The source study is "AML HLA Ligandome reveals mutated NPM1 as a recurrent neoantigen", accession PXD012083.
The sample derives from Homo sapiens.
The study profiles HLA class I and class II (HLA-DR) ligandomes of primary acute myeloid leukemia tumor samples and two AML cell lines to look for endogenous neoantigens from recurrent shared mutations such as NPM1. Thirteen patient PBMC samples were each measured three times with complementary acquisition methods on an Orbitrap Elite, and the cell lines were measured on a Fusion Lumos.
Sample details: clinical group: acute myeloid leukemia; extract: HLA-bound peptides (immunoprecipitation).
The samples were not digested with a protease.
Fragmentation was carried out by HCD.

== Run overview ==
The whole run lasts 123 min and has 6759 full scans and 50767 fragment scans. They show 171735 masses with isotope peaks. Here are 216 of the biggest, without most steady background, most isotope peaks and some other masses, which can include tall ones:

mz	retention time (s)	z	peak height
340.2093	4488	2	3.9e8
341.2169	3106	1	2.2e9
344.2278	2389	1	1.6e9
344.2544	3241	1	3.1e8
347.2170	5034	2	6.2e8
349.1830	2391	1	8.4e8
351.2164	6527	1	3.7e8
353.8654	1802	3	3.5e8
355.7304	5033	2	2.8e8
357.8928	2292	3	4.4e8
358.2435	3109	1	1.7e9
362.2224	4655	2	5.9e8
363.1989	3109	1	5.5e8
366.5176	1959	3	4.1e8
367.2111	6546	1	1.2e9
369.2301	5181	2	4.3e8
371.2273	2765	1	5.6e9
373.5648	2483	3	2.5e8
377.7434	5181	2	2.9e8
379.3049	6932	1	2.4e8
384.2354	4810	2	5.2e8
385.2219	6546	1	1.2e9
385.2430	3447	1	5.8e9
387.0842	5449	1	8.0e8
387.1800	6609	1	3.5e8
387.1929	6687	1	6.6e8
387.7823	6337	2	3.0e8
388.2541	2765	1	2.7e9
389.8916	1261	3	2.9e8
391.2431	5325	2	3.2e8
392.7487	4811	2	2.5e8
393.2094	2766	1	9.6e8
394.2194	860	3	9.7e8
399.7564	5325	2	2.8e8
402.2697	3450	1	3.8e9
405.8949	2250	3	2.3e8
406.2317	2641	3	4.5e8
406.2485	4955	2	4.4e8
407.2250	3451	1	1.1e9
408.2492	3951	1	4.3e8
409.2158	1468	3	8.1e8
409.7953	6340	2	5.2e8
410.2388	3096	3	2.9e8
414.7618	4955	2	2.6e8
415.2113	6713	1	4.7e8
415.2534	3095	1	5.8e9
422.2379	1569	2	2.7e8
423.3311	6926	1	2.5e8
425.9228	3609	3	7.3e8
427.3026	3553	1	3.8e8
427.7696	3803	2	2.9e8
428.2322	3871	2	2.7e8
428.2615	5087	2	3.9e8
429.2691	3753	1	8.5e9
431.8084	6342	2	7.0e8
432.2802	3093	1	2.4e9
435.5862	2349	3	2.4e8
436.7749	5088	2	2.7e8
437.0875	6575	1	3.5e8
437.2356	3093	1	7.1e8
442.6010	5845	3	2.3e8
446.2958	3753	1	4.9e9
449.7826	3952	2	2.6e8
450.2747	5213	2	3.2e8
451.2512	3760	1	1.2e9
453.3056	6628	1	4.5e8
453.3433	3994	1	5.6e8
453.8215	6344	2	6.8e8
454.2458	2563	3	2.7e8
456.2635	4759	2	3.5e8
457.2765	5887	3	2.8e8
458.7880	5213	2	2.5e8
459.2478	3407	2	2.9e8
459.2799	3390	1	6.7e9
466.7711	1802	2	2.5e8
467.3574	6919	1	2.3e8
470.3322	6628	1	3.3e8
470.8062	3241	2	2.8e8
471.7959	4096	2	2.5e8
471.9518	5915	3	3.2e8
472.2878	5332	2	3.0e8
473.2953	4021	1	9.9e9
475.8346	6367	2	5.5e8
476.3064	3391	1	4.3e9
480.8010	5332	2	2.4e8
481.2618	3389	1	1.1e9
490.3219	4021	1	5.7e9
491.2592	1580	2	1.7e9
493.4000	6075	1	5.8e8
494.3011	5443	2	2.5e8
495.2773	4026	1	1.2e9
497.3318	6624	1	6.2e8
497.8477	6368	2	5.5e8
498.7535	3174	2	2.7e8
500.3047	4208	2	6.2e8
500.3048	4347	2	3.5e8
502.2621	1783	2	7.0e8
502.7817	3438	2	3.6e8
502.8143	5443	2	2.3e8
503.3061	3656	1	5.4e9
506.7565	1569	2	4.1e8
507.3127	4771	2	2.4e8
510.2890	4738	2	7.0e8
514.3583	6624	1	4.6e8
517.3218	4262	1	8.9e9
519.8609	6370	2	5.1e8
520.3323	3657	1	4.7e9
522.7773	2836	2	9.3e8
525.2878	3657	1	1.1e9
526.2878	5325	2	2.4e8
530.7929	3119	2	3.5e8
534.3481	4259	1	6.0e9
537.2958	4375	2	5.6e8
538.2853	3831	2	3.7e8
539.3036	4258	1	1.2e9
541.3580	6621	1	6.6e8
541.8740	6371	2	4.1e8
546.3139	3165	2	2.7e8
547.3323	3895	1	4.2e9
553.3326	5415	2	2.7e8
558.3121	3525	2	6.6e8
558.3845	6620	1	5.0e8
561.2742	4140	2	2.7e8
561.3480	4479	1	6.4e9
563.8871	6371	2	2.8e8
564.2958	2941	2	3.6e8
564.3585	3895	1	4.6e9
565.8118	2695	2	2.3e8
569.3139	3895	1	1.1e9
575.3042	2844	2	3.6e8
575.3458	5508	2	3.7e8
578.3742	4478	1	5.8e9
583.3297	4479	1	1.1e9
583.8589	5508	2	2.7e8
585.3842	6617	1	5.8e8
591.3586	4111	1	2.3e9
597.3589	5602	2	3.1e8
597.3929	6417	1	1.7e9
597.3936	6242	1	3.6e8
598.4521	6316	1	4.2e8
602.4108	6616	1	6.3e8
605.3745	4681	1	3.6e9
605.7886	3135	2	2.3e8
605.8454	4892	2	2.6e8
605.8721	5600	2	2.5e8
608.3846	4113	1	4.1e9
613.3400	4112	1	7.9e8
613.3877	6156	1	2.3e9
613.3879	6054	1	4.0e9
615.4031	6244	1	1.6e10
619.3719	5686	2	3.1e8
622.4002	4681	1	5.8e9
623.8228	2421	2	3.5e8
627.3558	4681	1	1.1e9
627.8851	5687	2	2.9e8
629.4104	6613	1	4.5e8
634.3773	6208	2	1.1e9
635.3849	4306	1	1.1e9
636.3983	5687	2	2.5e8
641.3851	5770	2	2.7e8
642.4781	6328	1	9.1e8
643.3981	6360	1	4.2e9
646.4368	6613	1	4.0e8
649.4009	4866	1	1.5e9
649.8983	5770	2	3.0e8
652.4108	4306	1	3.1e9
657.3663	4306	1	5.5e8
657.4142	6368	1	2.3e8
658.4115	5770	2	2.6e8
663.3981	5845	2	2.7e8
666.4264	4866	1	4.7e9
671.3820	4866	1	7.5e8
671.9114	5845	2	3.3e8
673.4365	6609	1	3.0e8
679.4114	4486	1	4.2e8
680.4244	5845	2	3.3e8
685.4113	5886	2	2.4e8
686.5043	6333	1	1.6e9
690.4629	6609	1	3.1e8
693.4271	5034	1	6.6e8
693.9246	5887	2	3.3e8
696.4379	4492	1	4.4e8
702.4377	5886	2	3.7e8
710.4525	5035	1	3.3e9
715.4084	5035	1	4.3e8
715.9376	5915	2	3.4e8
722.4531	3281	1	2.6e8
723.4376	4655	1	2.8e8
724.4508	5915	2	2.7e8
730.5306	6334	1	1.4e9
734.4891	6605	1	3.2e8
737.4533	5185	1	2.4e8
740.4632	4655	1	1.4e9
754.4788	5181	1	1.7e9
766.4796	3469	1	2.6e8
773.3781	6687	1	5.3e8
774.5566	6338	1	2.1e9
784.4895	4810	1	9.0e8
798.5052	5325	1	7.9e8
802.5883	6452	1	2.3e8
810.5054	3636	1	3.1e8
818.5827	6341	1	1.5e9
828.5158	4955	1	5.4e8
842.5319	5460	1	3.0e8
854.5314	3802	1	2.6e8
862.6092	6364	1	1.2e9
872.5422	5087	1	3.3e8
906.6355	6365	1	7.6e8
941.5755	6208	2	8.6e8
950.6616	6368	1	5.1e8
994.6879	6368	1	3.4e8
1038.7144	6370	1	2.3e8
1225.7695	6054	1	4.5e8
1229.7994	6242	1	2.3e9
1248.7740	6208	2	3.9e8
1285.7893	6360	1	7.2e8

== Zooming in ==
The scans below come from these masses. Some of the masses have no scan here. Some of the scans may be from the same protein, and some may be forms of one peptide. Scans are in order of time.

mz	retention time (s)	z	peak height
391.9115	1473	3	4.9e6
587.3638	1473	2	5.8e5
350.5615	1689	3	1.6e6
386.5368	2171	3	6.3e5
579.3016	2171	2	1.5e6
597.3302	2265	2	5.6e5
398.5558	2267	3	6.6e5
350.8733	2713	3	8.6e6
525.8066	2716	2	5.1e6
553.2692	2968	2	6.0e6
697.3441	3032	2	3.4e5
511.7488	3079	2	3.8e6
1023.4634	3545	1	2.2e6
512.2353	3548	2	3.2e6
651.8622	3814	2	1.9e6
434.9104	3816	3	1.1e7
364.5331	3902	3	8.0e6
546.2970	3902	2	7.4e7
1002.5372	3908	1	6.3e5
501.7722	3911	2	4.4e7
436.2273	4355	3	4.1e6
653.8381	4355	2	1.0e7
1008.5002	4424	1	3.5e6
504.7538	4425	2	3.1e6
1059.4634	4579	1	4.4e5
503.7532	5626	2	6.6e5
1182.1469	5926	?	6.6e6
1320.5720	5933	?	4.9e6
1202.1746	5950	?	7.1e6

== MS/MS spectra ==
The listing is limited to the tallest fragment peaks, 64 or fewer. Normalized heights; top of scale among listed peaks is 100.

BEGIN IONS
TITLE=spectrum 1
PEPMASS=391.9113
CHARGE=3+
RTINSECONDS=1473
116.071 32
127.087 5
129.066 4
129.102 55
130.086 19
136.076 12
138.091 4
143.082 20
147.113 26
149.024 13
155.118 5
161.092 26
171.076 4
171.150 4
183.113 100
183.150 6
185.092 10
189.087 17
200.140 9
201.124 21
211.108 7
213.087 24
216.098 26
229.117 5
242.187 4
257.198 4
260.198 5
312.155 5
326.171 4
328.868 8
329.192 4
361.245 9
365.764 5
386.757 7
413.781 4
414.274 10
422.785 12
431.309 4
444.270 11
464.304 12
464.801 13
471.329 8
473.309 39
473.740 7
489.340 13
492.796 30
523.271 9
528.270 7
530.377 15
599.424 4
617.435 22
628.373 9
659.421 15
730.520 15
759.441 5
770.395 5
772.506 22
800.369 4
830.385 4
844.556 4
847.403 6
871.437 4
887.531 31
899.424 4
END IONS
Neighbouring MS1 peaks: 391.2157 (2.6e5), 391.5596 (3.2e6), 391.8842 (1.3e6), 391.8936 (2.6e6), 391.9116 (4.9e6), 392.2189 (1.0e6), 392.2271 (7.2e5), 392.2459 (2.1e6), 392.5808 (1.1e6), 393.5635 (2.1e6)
First choice: EVTNIKKTLK
Chance of being right: 0.99
Could also be: -
Protein: COP9 signalosome complex subunit 7b (COPS7B, Q9H9Q2)
Explained peaks: 147.113 y1 +K, 260.198 y2 +L, 361.245 y3 +T, 489.340 y4 +K, 617.435 y5 +K, 730.520 y6 +I, 365.764 y6 2+, 844.556 y7 +N, 422.785 y7 2+, 473.309 y8 2+ +T, 229.117 b2 +EV, 129.102 y1-H2O, 130.086 y1-NH3, 242.187 y2-H2O, 471.329 y4-H2O, 599.424 y5-H2O, 413.781 y7-H2O 2+, 414.274 y7-NH3 2+, 464.304 y8-H2O 2+, 211.108 b2-H2O, 312.155 b3-H2O, 201.124 a2

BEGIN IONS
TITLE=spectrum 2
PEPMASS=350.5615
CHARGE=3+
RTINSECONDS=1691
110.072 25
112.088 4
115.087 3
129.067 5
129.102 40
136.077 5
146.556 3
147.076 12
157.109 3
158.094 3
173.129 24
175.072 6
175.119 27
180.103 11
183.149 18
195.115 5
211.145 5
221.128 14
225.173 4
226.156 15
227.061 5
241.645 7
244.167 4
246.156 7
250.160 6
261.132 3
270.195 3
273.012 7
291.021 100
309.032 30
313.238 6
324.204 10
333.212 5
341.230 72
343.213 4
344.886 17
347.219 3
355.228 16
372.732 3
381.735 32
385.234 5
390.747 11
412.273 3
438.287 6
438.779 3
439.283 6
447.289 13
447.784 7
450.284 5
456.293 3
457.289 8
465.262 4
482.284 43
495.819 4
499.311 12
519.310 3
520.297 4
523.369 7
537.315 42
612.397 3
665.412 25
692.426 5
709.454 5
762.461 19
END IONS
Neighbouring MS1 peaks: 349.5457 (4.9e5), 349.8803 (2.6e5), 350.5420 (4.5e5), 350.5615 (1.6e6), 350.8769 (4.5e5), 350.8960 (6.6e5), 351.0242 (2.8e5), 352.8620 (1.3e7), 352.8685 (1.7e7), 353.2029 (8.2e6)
First choice: RLAPIPRAR
Chance of being right: 0.99
Could also be: -
Protein: Adenylate cyclase type 7 (ADCY7, P51828)
Explained peaks: 175.119 y1 +R, 246.156 y2 +A, 499.311 y4 +PR, 250.160 y4 2+, 612.397 y5 +I, 709.454 y6 +P, 355.228 y6 2+, 390.747 y7 2+ +A, 447.289 y8 2+ +L, 270.195 b2 +RL, 341.230 b3 +A, 438.287 b4 +P, 157.109 y1-H2O, 158.094 y1-NH3, 385.234 y3-NH3, 482.284 y4-NH3, 241.645 y4-NH3 2+, 692.426 y6-NH3, 438.779 y8-NH3 2+, 324.204 b3-NH3, 313.238 a3, 344.886 precursor-NH3 3+, 112.088 Imm-R-NH3
Looks chimeric with: SSLPKSFKR, 3+, precursor 350.54. Ions: 175.072 b2, 450.284 y3, 537.315 y4, 665.412 y5, 762.461 y6

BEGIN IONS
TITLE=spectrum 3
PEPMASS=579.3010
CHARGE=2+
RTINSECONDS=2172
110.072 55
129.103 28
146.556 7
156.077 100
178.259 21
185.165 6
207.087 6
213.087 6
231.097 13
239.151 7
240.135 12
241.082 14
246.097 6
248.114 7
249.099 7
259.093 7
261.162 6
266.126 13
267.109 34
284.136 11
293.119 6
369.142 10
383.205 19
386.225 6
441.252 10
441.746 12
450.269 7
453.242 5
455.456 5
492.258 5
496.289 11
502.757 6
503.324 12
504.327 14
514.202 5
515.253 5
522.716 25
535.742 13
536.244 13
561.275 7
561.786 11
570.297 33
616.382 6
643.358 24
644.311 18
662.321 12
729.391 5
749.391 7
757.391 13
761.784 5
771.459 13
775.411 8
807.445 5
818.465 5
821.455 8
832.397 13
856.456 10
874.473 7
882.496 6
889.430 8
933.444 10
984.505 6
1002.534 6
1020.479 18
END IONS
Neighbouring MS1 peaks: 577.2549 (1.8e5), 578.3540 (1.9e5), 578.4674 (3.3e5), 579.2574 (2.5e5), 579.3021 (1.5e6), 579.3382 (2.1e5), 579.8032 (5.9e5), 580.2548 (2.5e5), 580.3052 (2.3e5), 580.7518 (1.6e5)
First choice: EEQKFIVQH
Chance of being right: 0.99
Could also be: -
Protein: Asialoglycoprotein receptor 2 (ASGR2, P07307)
Explained peaks: 156.077 y1 +H, 284.136 y2 +Q, 383.205 y3 +V, 496.289 y4 +I, 643.358 y5 +F, 771.459 y6 +K, 386.225 y6 2+, 259.093 b2 +EE, 515.253 b4 +QK, 662.321 b5 +F, 775.411 b6 +I, 874.473 b7 +V, 1002.534 b8 +Q, 266.126 y2-H2O, 267.109 y2-NH3, 240.135 y4-NH3 2+, 882.496 y7-NH3, 441.746 y7-NH3 2+, 241.082 b2-H2O, 369.142 b3-H2O, 644.311 b5-H2O, 757.391 b6-H2O, 856.456 b7-H2O, 984.505 b8-H2O, 231.097 a2, 570.297 precursor-H2O 2+, 261.162 FI internal, 110.072 Imm-H

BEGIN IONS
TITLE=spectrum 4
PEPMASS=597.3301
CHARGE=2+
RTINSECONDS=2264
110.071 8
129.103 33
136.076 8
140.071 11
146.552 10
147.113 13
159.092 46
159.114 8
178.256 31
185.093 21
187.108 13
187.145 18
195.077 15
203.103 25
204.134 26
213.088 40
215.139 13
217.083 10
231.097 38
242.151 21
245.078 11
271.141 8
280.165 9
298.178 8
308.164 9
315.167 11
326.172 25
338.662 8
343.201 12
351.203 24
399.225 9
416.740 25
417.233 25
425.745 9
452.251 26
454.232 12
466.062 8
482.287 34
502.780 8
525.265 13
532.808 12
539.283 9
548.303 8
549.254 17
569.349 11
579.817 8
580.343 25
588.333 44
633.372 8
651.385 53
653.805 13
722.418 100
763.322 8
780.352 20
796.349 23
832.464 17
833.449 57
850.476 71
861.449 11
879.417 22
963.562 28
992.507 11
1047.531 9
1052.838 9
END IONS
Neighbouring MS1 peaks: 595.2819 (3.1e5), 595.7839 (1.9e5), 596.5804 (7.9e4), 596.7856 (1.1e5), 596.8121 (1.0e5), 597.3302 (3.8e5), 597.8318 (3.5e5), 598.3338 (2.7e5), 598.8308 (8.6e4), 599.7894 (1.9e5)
First choice: ETIQAAKTFGK
Chance of being right: 0.99
Could also be: -
Protein: Cell division cycle 7-related protein kinase (CDC7, O00311)
Explained peaks: 147.113 y1 +K, 204.134 y2 +G, 351.203 y3 +F, 452.251 y4 +T, 580.343 y5 +K, 651.385 y6 +A, 722.418 y7 +A, 850.476 y8 +Q, 425.745 y8 2+, 963.562 y9 +I, 482.287 y9 2+, 532.808 y10 2+ +T, 231.097 b2 +ET, 129.103 y1-H2O, 187.108 y2-NH3, 633.372 y6-H2O, 832.464 y8-H2O, 833.449 y8-NH3, 416.740 y8-H2O 2+, 417.233 y8-NH3 2+, 213.088 b2-H2O, 326.172 b3-H2O, 454.232 b4-H2O, 525.265 b5-H2O, 203.103 a2, 588.333 precursor-H2O 2+, 187.145 TI-CO internal, 215.139 TI internal, 242.151 IQ internal, 271.141 QAA internal

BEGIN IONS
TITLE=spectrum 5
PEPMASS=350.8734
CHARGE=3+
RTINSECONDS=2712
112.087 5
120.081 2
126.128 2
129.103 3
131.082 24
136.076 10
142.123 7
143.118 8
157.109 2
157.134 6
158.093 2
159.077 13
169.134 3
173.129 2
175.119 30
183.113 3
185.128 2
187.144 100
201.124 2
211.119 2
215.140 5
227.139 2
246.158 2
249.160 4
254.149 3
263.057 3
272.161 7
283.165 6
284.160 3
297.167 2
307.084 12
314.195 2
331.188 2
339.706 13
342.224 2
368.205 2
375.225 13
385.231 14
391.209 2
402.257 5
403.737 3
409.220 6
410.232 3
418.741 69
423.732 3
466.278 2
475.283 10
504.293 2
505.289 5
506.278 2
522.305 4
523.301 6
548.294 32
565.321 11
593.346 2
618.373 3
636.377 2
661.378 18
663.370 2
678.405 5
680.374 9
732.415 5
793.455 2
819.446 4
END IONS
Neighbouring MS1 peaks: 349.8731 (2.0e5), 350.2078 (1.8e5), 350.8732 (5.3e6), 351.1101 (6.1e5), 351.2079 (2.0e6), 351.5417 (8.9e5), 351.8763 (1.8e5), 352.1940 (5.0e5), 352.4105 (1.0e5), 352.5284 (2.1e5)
First choice: TLSALYARR
Chance of being right: 0.99
Could also be: -
Protein: Bax inhibitor 1 (TMBIM6, P55061)
Explained peaks: 175.119 y1 +R, 402.257 y3 +AR, 565.321 y4 +Y, 283.165 y4 2+, 678.405 y5 +L, 339.706 y5 2+, 375.225 y6 2+ +A, 418.741 y7 2+ +S, 475.283 y8 2+ +L, 215.140 b2 +TL, 157.109 y1-H2O, 158.093 y1-NH3, 314.195 y2-NH3, 385.231 y3-NH3, 548.294 y4-NH3, 661.378 y5-NH3, 732.415 y6-NH3, 819.446 y7-NH3, 410.232 y7-NH3 2+, 466.278 y8-H2O 2+, 284.160 b3-H2O, 187.144 a2, 131.082 SA-CO internal, 157.134 AL-CO internal, 159.077 SA internal, 173.129 LS-CO internal, 183.113 LS-H2O internal, 185.128 AL internal, 201.124 LS internal, 254.149 LSA-H2O internal, 272.161 LSA internal, 391.209 YAR internal, 504.293 LYAR internal, 112.087 Imm-R-NH3, 136.076 Imm-Y

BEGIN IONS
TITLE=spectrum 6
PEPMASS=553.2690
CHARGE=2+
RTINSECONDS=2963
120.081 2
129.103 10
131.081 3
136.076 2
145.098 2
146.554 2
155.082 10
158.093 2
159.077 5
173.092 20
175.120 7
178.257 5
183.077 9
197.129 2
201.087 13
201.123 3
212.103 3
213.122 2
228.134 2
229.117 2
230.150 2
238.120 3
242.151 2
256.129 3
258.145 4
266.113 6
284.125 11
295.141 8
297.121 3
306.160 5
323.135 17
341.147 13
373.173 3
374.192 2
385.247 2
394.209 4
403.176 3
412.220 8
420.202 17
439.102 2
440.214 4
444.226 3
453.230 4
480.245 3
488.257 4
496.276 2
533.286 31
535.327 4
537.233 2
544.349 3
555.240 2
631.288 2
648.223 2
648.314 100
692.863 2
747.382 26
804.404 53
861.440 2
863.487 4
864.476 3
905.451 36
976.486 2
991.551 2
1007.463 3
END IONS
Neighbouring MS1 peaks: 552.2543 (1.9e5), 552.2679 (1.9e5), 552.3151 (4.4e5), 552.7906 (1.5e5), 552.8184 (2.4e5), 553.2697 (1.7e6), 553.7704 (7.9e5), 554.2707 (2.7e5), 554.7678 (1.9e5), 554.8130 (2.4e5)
First choice: EATGVDINMR
Chance of being right: 0.99
Could also be: -
Protein: Adenylate cyclase type 7 (ADCY7, P51828)
Explained peaks: 175.120 y1 +R, 306.160 y2 +M, 420.202 y3 +N, 533.286 y4 +I, 648.314 y5 +D, 747.382 y6 +V, 374.192 y6 2+, 804.404 y7 +G, 905.451 y8 +T, 453.230 y8 2+, 976.486 y9 +A, 201.087 b2 +EA, 158.093 y1-NH3, 403.176 y3-NH3, 631.288 y5-NH3, 444.226 y8-H2O 2+, 183.077 b2-H2O, 284.125 b3-H2O, 341.147 b4-H2O, 440.214 b5-H2O, 555.240 b6-H2O, 173.092 a2, 131.081 TG-CO internal, 159.077 TG internal, 201.123 DI-CO internal, 228.134 IN internal, 229.117 DI internal, 258.145 TGV internal, 373.173 TGVD internal

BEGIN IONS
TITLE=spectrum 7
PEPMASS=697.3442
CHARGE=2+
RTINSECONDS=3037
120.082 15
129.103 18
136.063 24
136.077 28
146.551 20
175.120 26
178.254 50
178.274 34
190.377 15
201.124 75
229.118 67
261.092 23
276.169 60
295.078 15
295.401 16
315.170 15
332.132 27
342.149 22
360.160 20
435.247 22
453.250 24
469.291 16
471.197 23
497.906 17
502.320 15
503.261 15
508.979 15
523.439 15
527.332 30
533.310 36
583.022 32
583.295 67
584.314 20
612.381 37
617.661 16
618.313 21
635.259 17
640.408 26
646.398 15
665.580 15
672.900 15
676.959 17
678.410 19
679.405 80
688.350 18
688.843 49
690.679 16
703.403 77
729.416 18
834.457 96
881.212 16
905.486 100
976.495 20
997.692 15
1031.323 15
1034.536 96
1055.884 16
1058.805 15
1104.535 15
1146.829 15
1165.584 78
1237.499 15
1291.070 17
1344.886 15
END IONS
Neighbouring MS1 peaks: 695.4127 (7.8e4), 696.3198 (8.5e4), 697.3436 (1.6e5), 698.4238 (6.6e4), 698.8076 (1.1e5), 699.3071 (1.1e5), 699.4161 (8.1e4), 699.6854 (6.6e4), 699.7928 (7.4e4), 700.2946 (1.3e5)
First choice: EVMEAMGIKETR
Chance of being right: 0.99
Could also be: -
Protein: Large ribosomal subunit protein uL24m (MRPL24, Q96A35)
Explained peaks: 175.120 y1 +R, 276.169 y2 +T, 533.310 y4 +KE, 646.398 y5 +I, 703.403 y6 +G, 834.457 y7 +M, 905.486 y8 +A, 453.250 y8 2+, 1034.536 y9 +E, 1165.584 y10 +M, 583.295 y10 2+, 229.118 b2 +EV, 360.160 b3 +M, 342.149 b3-H2O, 471.197 b4-H2O, 201.124 a2, 688.350 precursor-H2O 2+, 688.843 precursor-NH3 2+, 261.092 ME internal, 332.132 MEA internal

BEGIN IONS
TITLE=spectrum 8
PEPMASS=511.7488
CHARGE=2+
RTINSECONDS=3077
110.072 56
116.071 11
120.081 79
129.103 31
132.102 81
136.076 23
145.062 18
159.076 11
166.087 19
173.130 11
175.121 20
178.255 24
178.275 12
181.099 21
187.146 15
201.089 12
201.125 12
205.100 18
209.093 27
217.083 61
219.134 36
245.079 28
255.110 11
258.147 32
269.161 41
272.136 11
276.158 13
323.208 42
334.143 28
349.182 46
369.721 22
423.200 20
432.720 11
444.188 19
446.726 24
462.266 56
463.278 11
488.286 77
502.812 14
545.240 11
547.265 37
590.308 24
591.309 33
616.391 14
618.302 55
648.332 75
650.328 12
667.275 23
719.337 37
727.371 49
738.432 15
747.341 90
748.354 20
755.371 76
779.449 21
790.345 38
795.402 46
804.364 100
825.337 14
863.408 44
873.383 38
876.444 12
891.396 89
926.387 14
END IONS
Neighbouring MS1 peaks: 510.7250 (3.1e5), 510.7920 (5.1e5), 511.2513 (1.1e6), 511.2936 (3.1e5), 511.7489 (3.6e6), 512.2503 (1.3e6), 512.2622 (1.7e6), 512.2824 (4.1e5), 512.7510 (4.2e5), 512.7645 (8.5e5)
First choice: DRFQAEGSL
Chance of being right: 0.95
Could also be: -
Protein: Cell division cycle 7-related protein kinase (CDC7, O00311)
Explained peaks: 132.102 y1 +L, 219.134 y2 +S, 276.158 y3 +G, 272.136 b2 +DR, 547.265 b4 +FQ, 618.302 b5 +A, 747.341 b6 +E, 804.364 b7 +G, 891.396 b8 +S, 201.125 y2-H2O, 258.147 y3-H2O, 255.110 b2-NH3, 873.383 b8-H2O, 590.308 a5, 863.408 a8, 120.081 Imm-F

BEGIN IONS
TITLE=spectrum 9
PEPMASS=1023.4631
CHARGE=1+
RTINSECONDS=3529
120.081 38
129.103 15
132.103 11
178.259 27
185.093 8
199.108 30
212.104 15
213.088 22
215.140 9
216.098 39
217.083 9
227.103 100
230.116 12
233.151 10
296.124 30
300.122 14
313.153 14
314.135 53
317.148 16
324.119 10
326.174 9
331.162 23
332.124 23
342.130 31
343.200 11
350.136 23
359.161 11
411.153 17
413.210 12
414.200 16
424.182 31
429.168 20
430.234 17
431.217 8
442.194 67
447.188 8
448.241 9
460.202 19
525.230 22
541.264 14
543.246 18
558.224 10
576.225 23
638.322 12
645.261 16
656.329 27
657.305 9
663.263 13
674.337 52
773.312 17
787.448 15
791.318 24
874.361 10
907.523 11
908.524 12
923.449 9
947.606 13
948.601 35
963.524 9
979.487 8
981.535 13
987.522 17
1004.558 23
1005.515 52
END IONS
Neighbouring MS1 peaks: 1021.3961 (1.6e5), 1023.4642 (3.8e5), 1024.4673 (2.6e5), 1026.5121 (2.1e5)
First choice: FSDPESQTL
Chance of being right: 0.99
Could also be: -
Protein: Ubiquitin carboxyl-terminal hydrolase 4 (USP4, Q13107)
Explained peaks: 132.103 y1 +L, 233.151 y2 +T, 448.241 y4 +SQ, 674.337 y6 +PE, 350.136 b3 +FSD, 447.188 b4 +P, 576.225 b5 +E, 663.263 b6 +S, 791.318 b7 +Q, 215.140 y2-H2O, 343.200 y3-H2O, 430.234 y4-H2O, 431.217 y4-NH3, 656.329 y6-H2O, 657.305 y6-NH3, 558.224 b5-H2O, 645.261 b6-H2O, 773.312 b7-H2O, 874.361 b8-H2O, 296.124 PES-H2O internal, 300.122 SDP internal, 314.135 PES internal, 317.148 SQT internal, 324.119 DPE-H2O internal, 342.130 DPE internal, 442.194 PESQ internal, 543.246 PESQT internal, 120.081 Imm-F

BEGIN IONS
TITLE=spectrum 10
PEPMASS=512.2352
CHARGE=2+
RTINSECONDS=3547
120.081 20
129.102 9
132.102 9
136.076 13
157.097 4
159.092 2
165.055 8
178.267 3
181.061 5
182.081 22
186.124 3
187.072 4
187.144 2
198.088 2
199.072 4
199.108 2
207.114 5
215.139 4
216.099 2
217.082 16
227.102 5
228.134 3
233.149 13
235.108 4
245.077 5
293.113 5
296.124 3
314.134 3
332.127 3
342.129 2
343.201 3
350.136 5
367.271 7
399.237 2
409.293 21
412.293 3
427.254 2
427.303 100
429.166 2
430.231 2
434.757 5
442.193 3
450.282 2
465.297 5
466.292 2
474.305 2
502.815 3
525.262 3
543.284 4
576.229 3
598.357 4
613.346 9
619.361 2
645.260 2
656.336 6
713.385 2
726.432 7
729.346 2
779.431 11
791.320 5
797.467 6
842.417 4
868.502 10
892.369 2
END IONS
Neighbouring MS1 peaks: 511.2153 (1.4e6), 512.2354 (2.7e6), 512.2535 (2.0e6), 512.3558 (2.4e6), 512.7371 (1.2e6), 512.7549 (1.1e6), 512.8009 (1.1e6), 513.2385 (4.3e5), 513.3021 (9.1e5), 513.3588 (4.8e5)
Same neutral mass as scan 9, at another charge and at about the same time. Shared peaks include scan 9's b3, b5, b7, y1 and y2.
First choice: FSDPESQTL
Chance of being right: 0.99
Could also be: -
Protein: Ubiquitin carboxyl-terminal hydrolase 4 (USP4, Q13107)
Explained peaks: 132.102 y1 +L, 233.149 y2 +T, 235.108 b2 +FS, 350.136 b3 +D, 576.229 b5 +PE, 791.320 b7 +SQ, 892.369 b8 +T, 215.139 y2-H2O, 343.201 y3-H2O, 430.231 y4-H2O, 332.127 b3-H2O, 207.114 a2, 120.081 Imm-F
Looks chimeric with: GVAALYKFR, 2+, precursor 512.80. Ions: 157.097 b2, 228.134 b3, 450.282 y3, 613.346 y4, 726.432 y5, 797.467 y6, 868.502 y7

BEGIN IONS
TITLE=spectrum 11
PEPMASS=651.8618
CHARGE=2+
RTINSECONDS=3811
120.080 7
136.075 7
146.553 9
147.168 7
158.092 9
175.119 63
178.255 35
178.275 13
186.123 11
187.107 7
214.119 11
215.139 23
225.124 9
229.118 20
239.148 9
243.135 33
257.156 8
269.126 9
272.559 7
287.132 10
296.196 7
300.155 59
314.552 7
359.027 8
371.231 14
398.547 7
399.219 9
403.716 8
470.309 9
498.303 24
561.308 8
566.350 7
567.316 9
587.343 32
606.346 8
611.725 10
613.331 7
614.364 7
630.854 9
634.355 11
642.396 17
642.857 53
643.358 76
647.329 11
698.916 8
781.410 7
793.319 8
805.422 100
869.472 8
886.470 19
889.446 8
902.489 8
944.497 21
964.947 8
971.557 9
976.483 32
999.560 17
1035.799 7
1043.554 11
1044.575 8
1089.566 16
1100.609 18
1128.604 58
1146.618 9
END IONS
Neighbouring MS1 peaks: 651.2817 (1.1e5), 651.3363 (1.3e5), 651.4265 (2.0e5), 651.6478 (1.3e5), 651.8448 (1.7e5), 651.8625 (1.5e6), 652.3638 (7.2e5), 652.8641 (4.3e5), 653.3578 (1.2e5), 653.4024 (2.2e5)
First choice: ELVRPFGSLER
Chance of being right: 0.95
Could also be: -
Protein: Ribonucleoprotein PTB-binding 1 (RAVER1, Q8IY67)
Explained peaks: 175.119 y1 +R, 561.308 y5, 805.422 y7 +PF, 587.343 y10 2+ +LVR, 243.135 b2 +EL, 498.303 b4 +VR, 886.470 b8, 999.560 b9 +L, 1128.604 b10 +E, 158.092 y1-NH3, 287.132 y2-NH3, 944.497 y8-NH3, 1043.554 y9-NH3, 225.124 b2-H2O, 215.139 a2, 470.309 a4, 1100.609 a10, 642.857 precursor-H2O 2+, 643.358 precursor-NH3 2+, 120.080 Imm-F

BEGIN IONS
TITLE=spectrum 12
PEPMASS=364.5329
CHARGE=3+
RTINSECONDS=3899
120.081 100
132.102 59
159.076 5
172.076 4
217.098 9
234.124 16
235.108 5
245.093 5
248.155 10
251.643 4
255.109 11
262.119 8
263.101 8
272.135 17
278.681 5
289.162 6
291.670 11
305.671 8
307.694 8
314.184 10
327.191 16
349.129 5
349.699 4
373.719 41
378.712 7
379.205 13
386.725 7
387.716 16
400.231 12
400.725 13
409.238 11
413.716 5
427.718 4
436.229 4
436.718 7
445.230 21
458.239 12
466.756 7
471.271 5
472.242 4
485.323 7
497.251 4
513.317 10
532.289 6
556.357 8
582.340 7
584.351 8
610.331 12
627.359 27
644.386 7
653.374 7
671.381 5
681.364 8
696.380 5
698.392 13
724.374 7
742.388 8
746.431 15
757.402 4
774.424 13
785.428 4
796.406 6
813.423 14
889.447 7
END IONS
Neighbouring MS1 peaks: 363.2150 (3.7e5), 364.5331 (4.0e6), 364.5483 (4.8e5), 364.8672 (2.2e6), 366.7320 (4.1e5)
First choice: DRKINFDAL
Chance of being right: 0.99
Could also be: -
Protein: Bax inhibitor 1 (TMBIM6, P55061)
Explained peaks: 132.102 y1 +L, 272.135 b2 +DR, 400.231 b3 +K, 513.317 b4 +I, 627.359 b5 +N, 314.184 b5 2+, 774.424 b6 +F, 387.716 b6 2+, 889.447 b7 +D, 445.230 b7 2+, 255.109 b2-NH3, 248.155 b4-H2O 2+, 610.331 b5-NH3, 305.671 b5-NH3 2+, 757.402 b6-NH3, 378.712 b6-H2O 2+, 379.205 b6-NH3 2+, 436.229 b7-H2O 2+, 436.718 b7-NH3 2+, 472.242 b8-NH3 2+, 485.323 a4, 746.431 a6, 234.124 NF-CO internal, 235.108 FD-CO internal, 262.119 NF internal, 263.101 FD internal, 120.081 Imm-F

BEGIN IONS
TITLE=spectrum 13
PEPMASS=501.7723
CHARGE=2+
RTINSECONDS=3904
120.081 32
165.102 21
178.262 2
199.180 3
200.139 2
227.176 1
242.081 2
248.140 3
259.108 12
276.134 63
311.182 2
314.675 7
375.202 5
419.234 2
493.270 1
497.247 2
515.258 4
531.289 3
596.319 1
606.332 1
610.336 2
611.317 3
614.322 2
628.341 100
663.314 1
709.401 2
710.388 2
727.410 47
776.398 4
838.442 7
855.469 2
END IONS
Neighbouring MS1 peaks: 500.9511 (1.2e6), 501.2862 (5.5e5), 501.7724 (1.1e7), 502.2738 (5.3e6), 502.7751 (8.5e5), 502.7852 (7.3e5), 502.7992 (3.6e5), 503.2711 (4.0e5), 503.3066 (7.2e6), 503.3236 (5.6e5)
First choice: FQVPGRGEL
Chance of being right: 0.99
Could also be: -
Protein: TIR domain-containing adapter molecule 1 (TICAM1, Q8IUC6)
Explained peaks: 531.289 y5, 628.341 y6 +P, 314.675 y6 2+, 727.410 y7 +V, 855.469 y8 +Q, 276.134 b2 +FQ, 375.202 b3 +V, 610.336 y6-H2O, 611.317 y6-NH3, 709.401 y7-H2O, 710.388 y7-NH3, 838.442 y8-NH3, 419.234 y8-H2O 2+, 259.108 b2-NH3, 248.140 a2, 311.182 PGR internal, 497.247 PGRGE internal, 120.081 Imm-F

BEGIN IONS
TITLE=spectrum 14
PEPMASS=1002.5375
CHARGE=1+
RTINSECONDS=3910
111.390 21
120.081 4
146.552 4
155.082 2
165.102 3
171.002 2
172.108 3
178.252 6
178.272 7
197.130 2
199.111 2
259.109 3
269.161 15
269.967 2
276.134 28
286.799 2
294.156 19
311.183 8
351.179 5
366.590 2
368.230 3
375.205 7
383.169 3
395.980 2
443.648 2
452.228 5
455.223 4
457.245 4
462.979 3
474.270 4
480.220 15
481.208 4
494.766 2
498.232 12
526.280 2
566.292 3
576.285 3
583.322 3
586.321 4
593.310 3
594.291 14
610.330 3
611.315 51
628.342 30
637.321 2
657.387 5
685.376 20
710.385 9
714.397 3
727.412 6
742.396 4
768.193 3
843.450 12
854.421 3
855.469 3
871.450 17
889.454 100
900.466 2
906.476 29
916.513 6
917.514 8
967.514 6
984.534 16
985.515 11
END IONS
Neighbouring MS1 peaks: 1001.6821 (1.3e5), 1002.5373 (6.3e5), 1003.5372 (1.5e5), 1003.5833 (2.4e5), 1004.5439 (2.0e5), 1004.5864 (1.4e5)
Same neutral mass as scan 13, in a different charge state and at about the same time. Recurring here: scan 13's b2, b3, y6, y7 and y8.
First choice: FQVPGRGEL
Chance of being right: 0.99
Could also be: -
Protein: TIR domain-containing adapter molecule 1 (TICAM1, Q8IUC6)
Explained peaks: 474.270 y4, 628.342 y6 +PG, 727.412 y7 +V, 855.469 y8 +Q, 276.134 b2 +FQ, 375.205 b3 +V, 685.376 b6 +PGR, 742.396 b7 +G, 871.450 b8 +E, 457.245 y4-NH3, 610.330 y6-H2O, 611.315 y6-NH3, 710.385 y7-NH3, 455.223 b4-NH3, 854.421 b8-NH3, 657.387 a6, 843.450 a8, 984.534 precursor-H2O, 985.515 precursor-NH3, 311.183 PGR internal, 120.081 Imm-F

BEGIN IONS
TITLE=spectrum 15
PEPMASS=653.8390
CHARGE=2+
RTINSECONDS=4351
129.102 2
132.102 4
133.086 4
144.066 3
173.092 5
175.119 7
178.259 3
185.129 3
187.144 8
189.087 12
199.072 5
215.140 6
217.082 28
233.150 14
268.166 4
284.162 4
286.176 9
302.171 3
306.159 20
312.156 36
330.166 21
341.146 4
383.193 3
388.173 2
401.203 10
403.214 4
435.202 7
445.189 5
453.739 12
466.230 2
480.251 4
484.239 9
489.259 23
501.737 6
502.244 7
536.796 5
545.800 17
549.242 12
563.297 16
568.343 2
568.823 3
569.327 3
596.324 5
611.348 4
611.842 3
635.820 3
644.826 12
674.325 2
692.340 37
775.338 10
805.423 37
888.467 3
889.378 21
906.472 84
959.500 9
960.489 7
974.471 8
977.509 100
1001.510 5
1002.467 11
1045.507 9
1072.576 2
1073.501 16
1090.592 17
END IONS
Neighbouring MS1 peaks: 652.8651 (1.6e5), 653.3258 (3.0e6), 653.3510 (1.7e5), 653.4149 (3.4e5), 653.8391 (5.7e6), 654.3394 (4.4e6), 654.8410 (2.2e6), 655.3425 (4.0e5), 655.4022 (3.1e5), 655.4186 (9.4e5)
First choice: DTIATIEKEMR
Chance of being right: 0.99
Could also be: -
Protein: Ubiquitin carboxyl-terminal hydrolase 4 (USP4, Q13107)
Explained peaks: 175.119 y1 +R, 306.159 y2 +M, 435.202 y3 +E, 563.297 y4 +K, 692.340 y5 +E, 805.423 y6 +I, 403.214 y6 2+, 906.472 y7 +T, 453.739 y7 2+, 977.509 y8 +A, 489.259 y8 2+, 1090.592 y9 +I, 545.800 y9 2+, 596.324 y10 2+ +T, 217.082 b2 +DT, 330.166 b3 +I, 401.203 b4 +A, 1001.510 b9, 674.325 y5-H2O, 888.467 y7-H2O, 959.500 y8-H2O, 960.489 y8-NH3, 480.251 y8-H2O 2+, 1072.576 y9-H2O, 536.796 y9-H2O 2+, 199.072 b2-H2O, 312.156 b3-H2O, 383.193 b4-H2O, 484.239 b5-H2O, 189.087 a2, 302.171 a3, 644.826 precursor-H2O 2+, 173.092 AT internal, 185.129 IA internal, 187.144 TI-CO internal, 215.140 TI internal, 268.166 TIA-H2O internal, 286.176 TIA internal

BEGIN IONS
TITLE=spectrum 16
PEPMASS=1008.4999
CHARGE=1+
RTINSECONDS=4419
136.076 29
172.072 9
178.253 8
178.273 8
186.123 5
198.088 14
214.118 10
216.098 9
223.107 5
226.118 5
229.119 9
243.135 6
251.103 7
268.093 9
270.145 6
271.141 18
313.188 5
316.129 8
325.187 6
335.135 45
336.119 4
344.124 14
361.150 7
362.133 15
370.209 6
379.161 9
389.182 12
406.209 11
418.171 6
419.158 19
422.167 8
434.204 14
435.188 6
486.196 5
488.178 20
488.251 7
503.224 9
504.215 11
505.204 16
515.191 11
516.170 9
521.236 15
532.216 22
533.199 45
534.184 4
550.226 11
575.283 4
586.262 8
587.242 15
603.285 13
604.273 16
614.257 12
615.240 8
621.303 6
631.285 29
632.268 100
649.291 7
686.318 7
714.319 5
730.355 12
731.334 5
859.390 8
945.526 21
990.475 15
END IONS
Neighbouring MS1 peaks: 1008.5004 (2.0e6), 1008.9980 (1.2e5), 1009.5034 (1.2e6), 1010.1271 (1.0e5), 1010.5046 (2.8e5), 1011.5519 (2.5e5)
First choice: QSYGNVVEL
Chance of being right: 0.99
Could also be: -
Protein: Ras GTPase-activating protein-binding protein 1 (G3BP1, Q13283)
Explained peaks: 216.098 b2 +QS, 379.161 b3 +Y, 550.226 b5 +GN, 649.291 b6 +V, 243.135 y2-H2O, 418.171 b4-H2O, 419.158 b4-NH3, 532.216 b5-H2O, 533.199 b5-NH3, 631.285 b6-H2O, 632.268 b6-NH3, 730.355 b7-H2O, 731.334 b7-NH3, 859.390 b8-H2O, 621.303 a6, 990.475 precursor-H2O, 271.141 GNV internal, 313.188 NVV internal, 335.135 YGN internal, 370.209 GNVV internal, 422.167 SYGN internal, 434.204 YGNV internal, 136.076 Imm-Y

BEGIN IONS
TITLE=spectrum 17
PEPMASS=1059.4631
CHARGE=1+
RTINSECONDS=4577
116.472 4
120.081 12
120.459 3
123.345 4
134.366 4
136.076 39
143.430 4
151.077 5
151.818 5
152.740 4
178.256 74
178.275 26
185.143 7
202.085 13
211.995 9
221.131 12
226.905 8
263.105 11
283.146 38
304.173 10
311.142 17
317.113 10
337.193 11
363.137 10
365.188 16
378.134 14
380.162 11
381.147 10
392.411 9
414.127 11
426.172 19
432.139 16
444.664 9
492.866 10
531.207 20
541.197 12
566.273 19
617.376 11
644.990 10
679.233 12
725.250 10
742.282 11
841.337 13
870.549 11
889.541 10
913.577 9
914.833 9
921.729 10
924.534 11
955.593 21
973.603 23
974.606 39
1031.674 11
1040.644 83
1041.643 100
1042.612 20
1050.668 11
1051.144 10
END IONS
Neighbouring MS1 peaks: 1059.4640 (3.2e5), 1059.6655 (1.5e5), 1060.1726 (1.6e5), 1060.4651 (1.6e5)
First choice: YFDDSNVSL
Chance of being right: 0.85
Could also be: -
Protein: Ubiquitin carboxyl-terminal hydrolase 4 (USP4, Q13107)
Explained peaks: 311.142 b2 +YF, 426.172 b3 +D, 541.197 b4 +D, 742.282 b6 +SN, 841.337 b7 +V, 725.250 b6-NH3, 283.146 a2, 120.081 Imm-F, 136.076 Imm-Y

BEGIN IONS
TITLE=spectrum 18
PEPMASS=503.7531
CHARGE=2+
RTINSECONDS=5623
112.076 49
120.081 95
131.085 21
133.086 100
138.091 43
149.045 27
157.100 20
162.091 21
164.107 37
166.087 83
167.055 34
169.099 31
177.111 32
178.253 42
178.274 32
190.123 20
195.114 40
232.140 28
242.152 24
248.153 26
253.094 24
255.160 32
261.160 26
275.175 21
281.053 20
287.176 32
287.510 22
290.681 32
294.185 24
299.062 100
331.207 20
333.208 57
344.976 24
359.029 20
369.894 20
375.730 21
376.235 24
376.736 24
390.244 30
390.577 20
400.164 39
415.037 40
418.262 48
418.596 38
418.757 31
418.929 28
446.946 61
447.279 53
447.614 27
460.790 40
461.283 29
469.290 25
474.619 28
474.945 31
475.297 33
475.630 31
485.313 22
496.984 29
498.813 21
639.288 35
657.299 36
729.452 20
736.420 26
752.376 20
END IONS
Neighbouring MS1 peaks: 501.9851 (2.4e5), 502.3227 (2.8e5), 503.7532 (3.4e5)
First choice: DHFLGSLAF
Chance of being right: 0.99
Could also be: -
Protein: GDP-fucose protein O-fucosyltransferase 1 (POFUT1, Q9H488)
Explained peaks: 166.087 y1 +F, 253.094 b2 +DH, 400.164 b3 +F, 657.299 b6 +LGS, 639.288 b6-H2O, 752.376 b7-H2O, 120.081 Imm-F

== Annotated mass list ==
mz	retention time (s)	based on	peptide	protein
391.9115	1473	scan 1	EVTNIKKTLK	COPS7B
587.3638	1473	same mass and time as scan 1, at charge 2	EVTNIKKTLK	COPS7B
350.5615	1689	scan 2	RLAPIPRAR	ADCY7
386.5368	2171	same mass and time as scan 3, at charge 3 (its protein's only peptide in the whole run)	EEQKFIVQH	ASGR2 (rests on one peptide)
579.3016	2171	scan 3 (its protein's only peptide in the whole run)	EEQKFIVQH	ASGR2 (rests on one peptide)
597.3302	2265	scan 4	ETIQAAKTFGK	CDC7
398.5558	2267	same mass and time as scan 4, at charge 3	ETIQAAKTFGK	CDC7
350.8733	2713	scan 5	TLSALYARR	TMBIM6
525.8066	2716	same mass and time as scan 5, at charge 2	TLSALYARR	TMBIM6
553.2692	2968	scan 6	EATGVDINMR	ADCY7
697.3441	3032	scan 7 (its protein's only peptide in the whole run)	EVMEAMGIKETR	MRPL24 (rests on one peptide)
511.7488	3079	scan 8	DRFQAEGSL	CDC7
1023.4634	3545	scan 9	FSDPESQTL	USP4
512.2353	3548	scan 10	FSDPESQTL	USP4
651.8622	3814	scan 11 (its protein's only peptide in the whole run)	ELVRPFGSLER	RAVER1 (rests on one peptide)
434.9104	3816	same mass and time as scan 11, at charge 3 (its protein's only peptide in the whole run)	ELVRPFGSLER	RAVER1 (rests on one peptide)
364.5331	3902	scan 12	DRKINFDAL	TMBIM6
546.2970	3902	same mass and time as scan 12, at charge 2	DRKINFDAL	TMBIM6
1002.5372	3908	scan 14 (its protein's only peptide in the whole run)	FQVPGRGEL	TICAM1 (rests on one peptide)
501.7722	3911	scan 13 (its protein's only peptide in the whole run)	FQVPGRGEL	TICAM1 (rests on one peptide)
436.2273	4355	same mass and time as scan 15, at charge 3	DTIATIEKEMR	USP4
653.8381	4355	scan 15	DTIATIEKEMR	USP4
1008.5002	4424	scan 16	QSYGNVVEL	G3BP1
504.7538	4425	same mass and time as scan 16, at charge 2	QSYGNVVEL	G3BP1
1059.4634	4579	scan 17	YFDDSNVSL	USP4
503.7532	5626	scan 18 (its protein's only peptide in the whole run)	DHFLGSLAF	POFUT1 (rests on one peptide)
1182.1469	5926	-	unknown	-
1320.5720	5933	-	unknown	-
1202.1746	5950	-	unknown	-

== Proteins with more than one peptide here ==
- Scans 2 and 6: 2 peptides of Adenylate cyclase type 7 (ADCY7, P51828). These scans cover residues 363-372 and 586-594 of its 1080 residues.
- Scans 4 and 8: 2 peptides of Cell division cycle 7-related protein kinase (CDC7, O00311). These scans cover residues 20-28 and 435-445 of its 574 residues.
- Scans 5 and 12: 2 peptides of Bax inhibitor 1 (TMBIM6, P55061). These scans cover residues 5-13 and 129-137 of its 237 residues.
- Scans 9, 10, 15 and 17: 3 peptides of Ubiquitin carboxyl-terminal hydrolase 4 (USP4, Q13107). These scans cover residues 75-83, 160-170 and 896-904 of its 963 residues.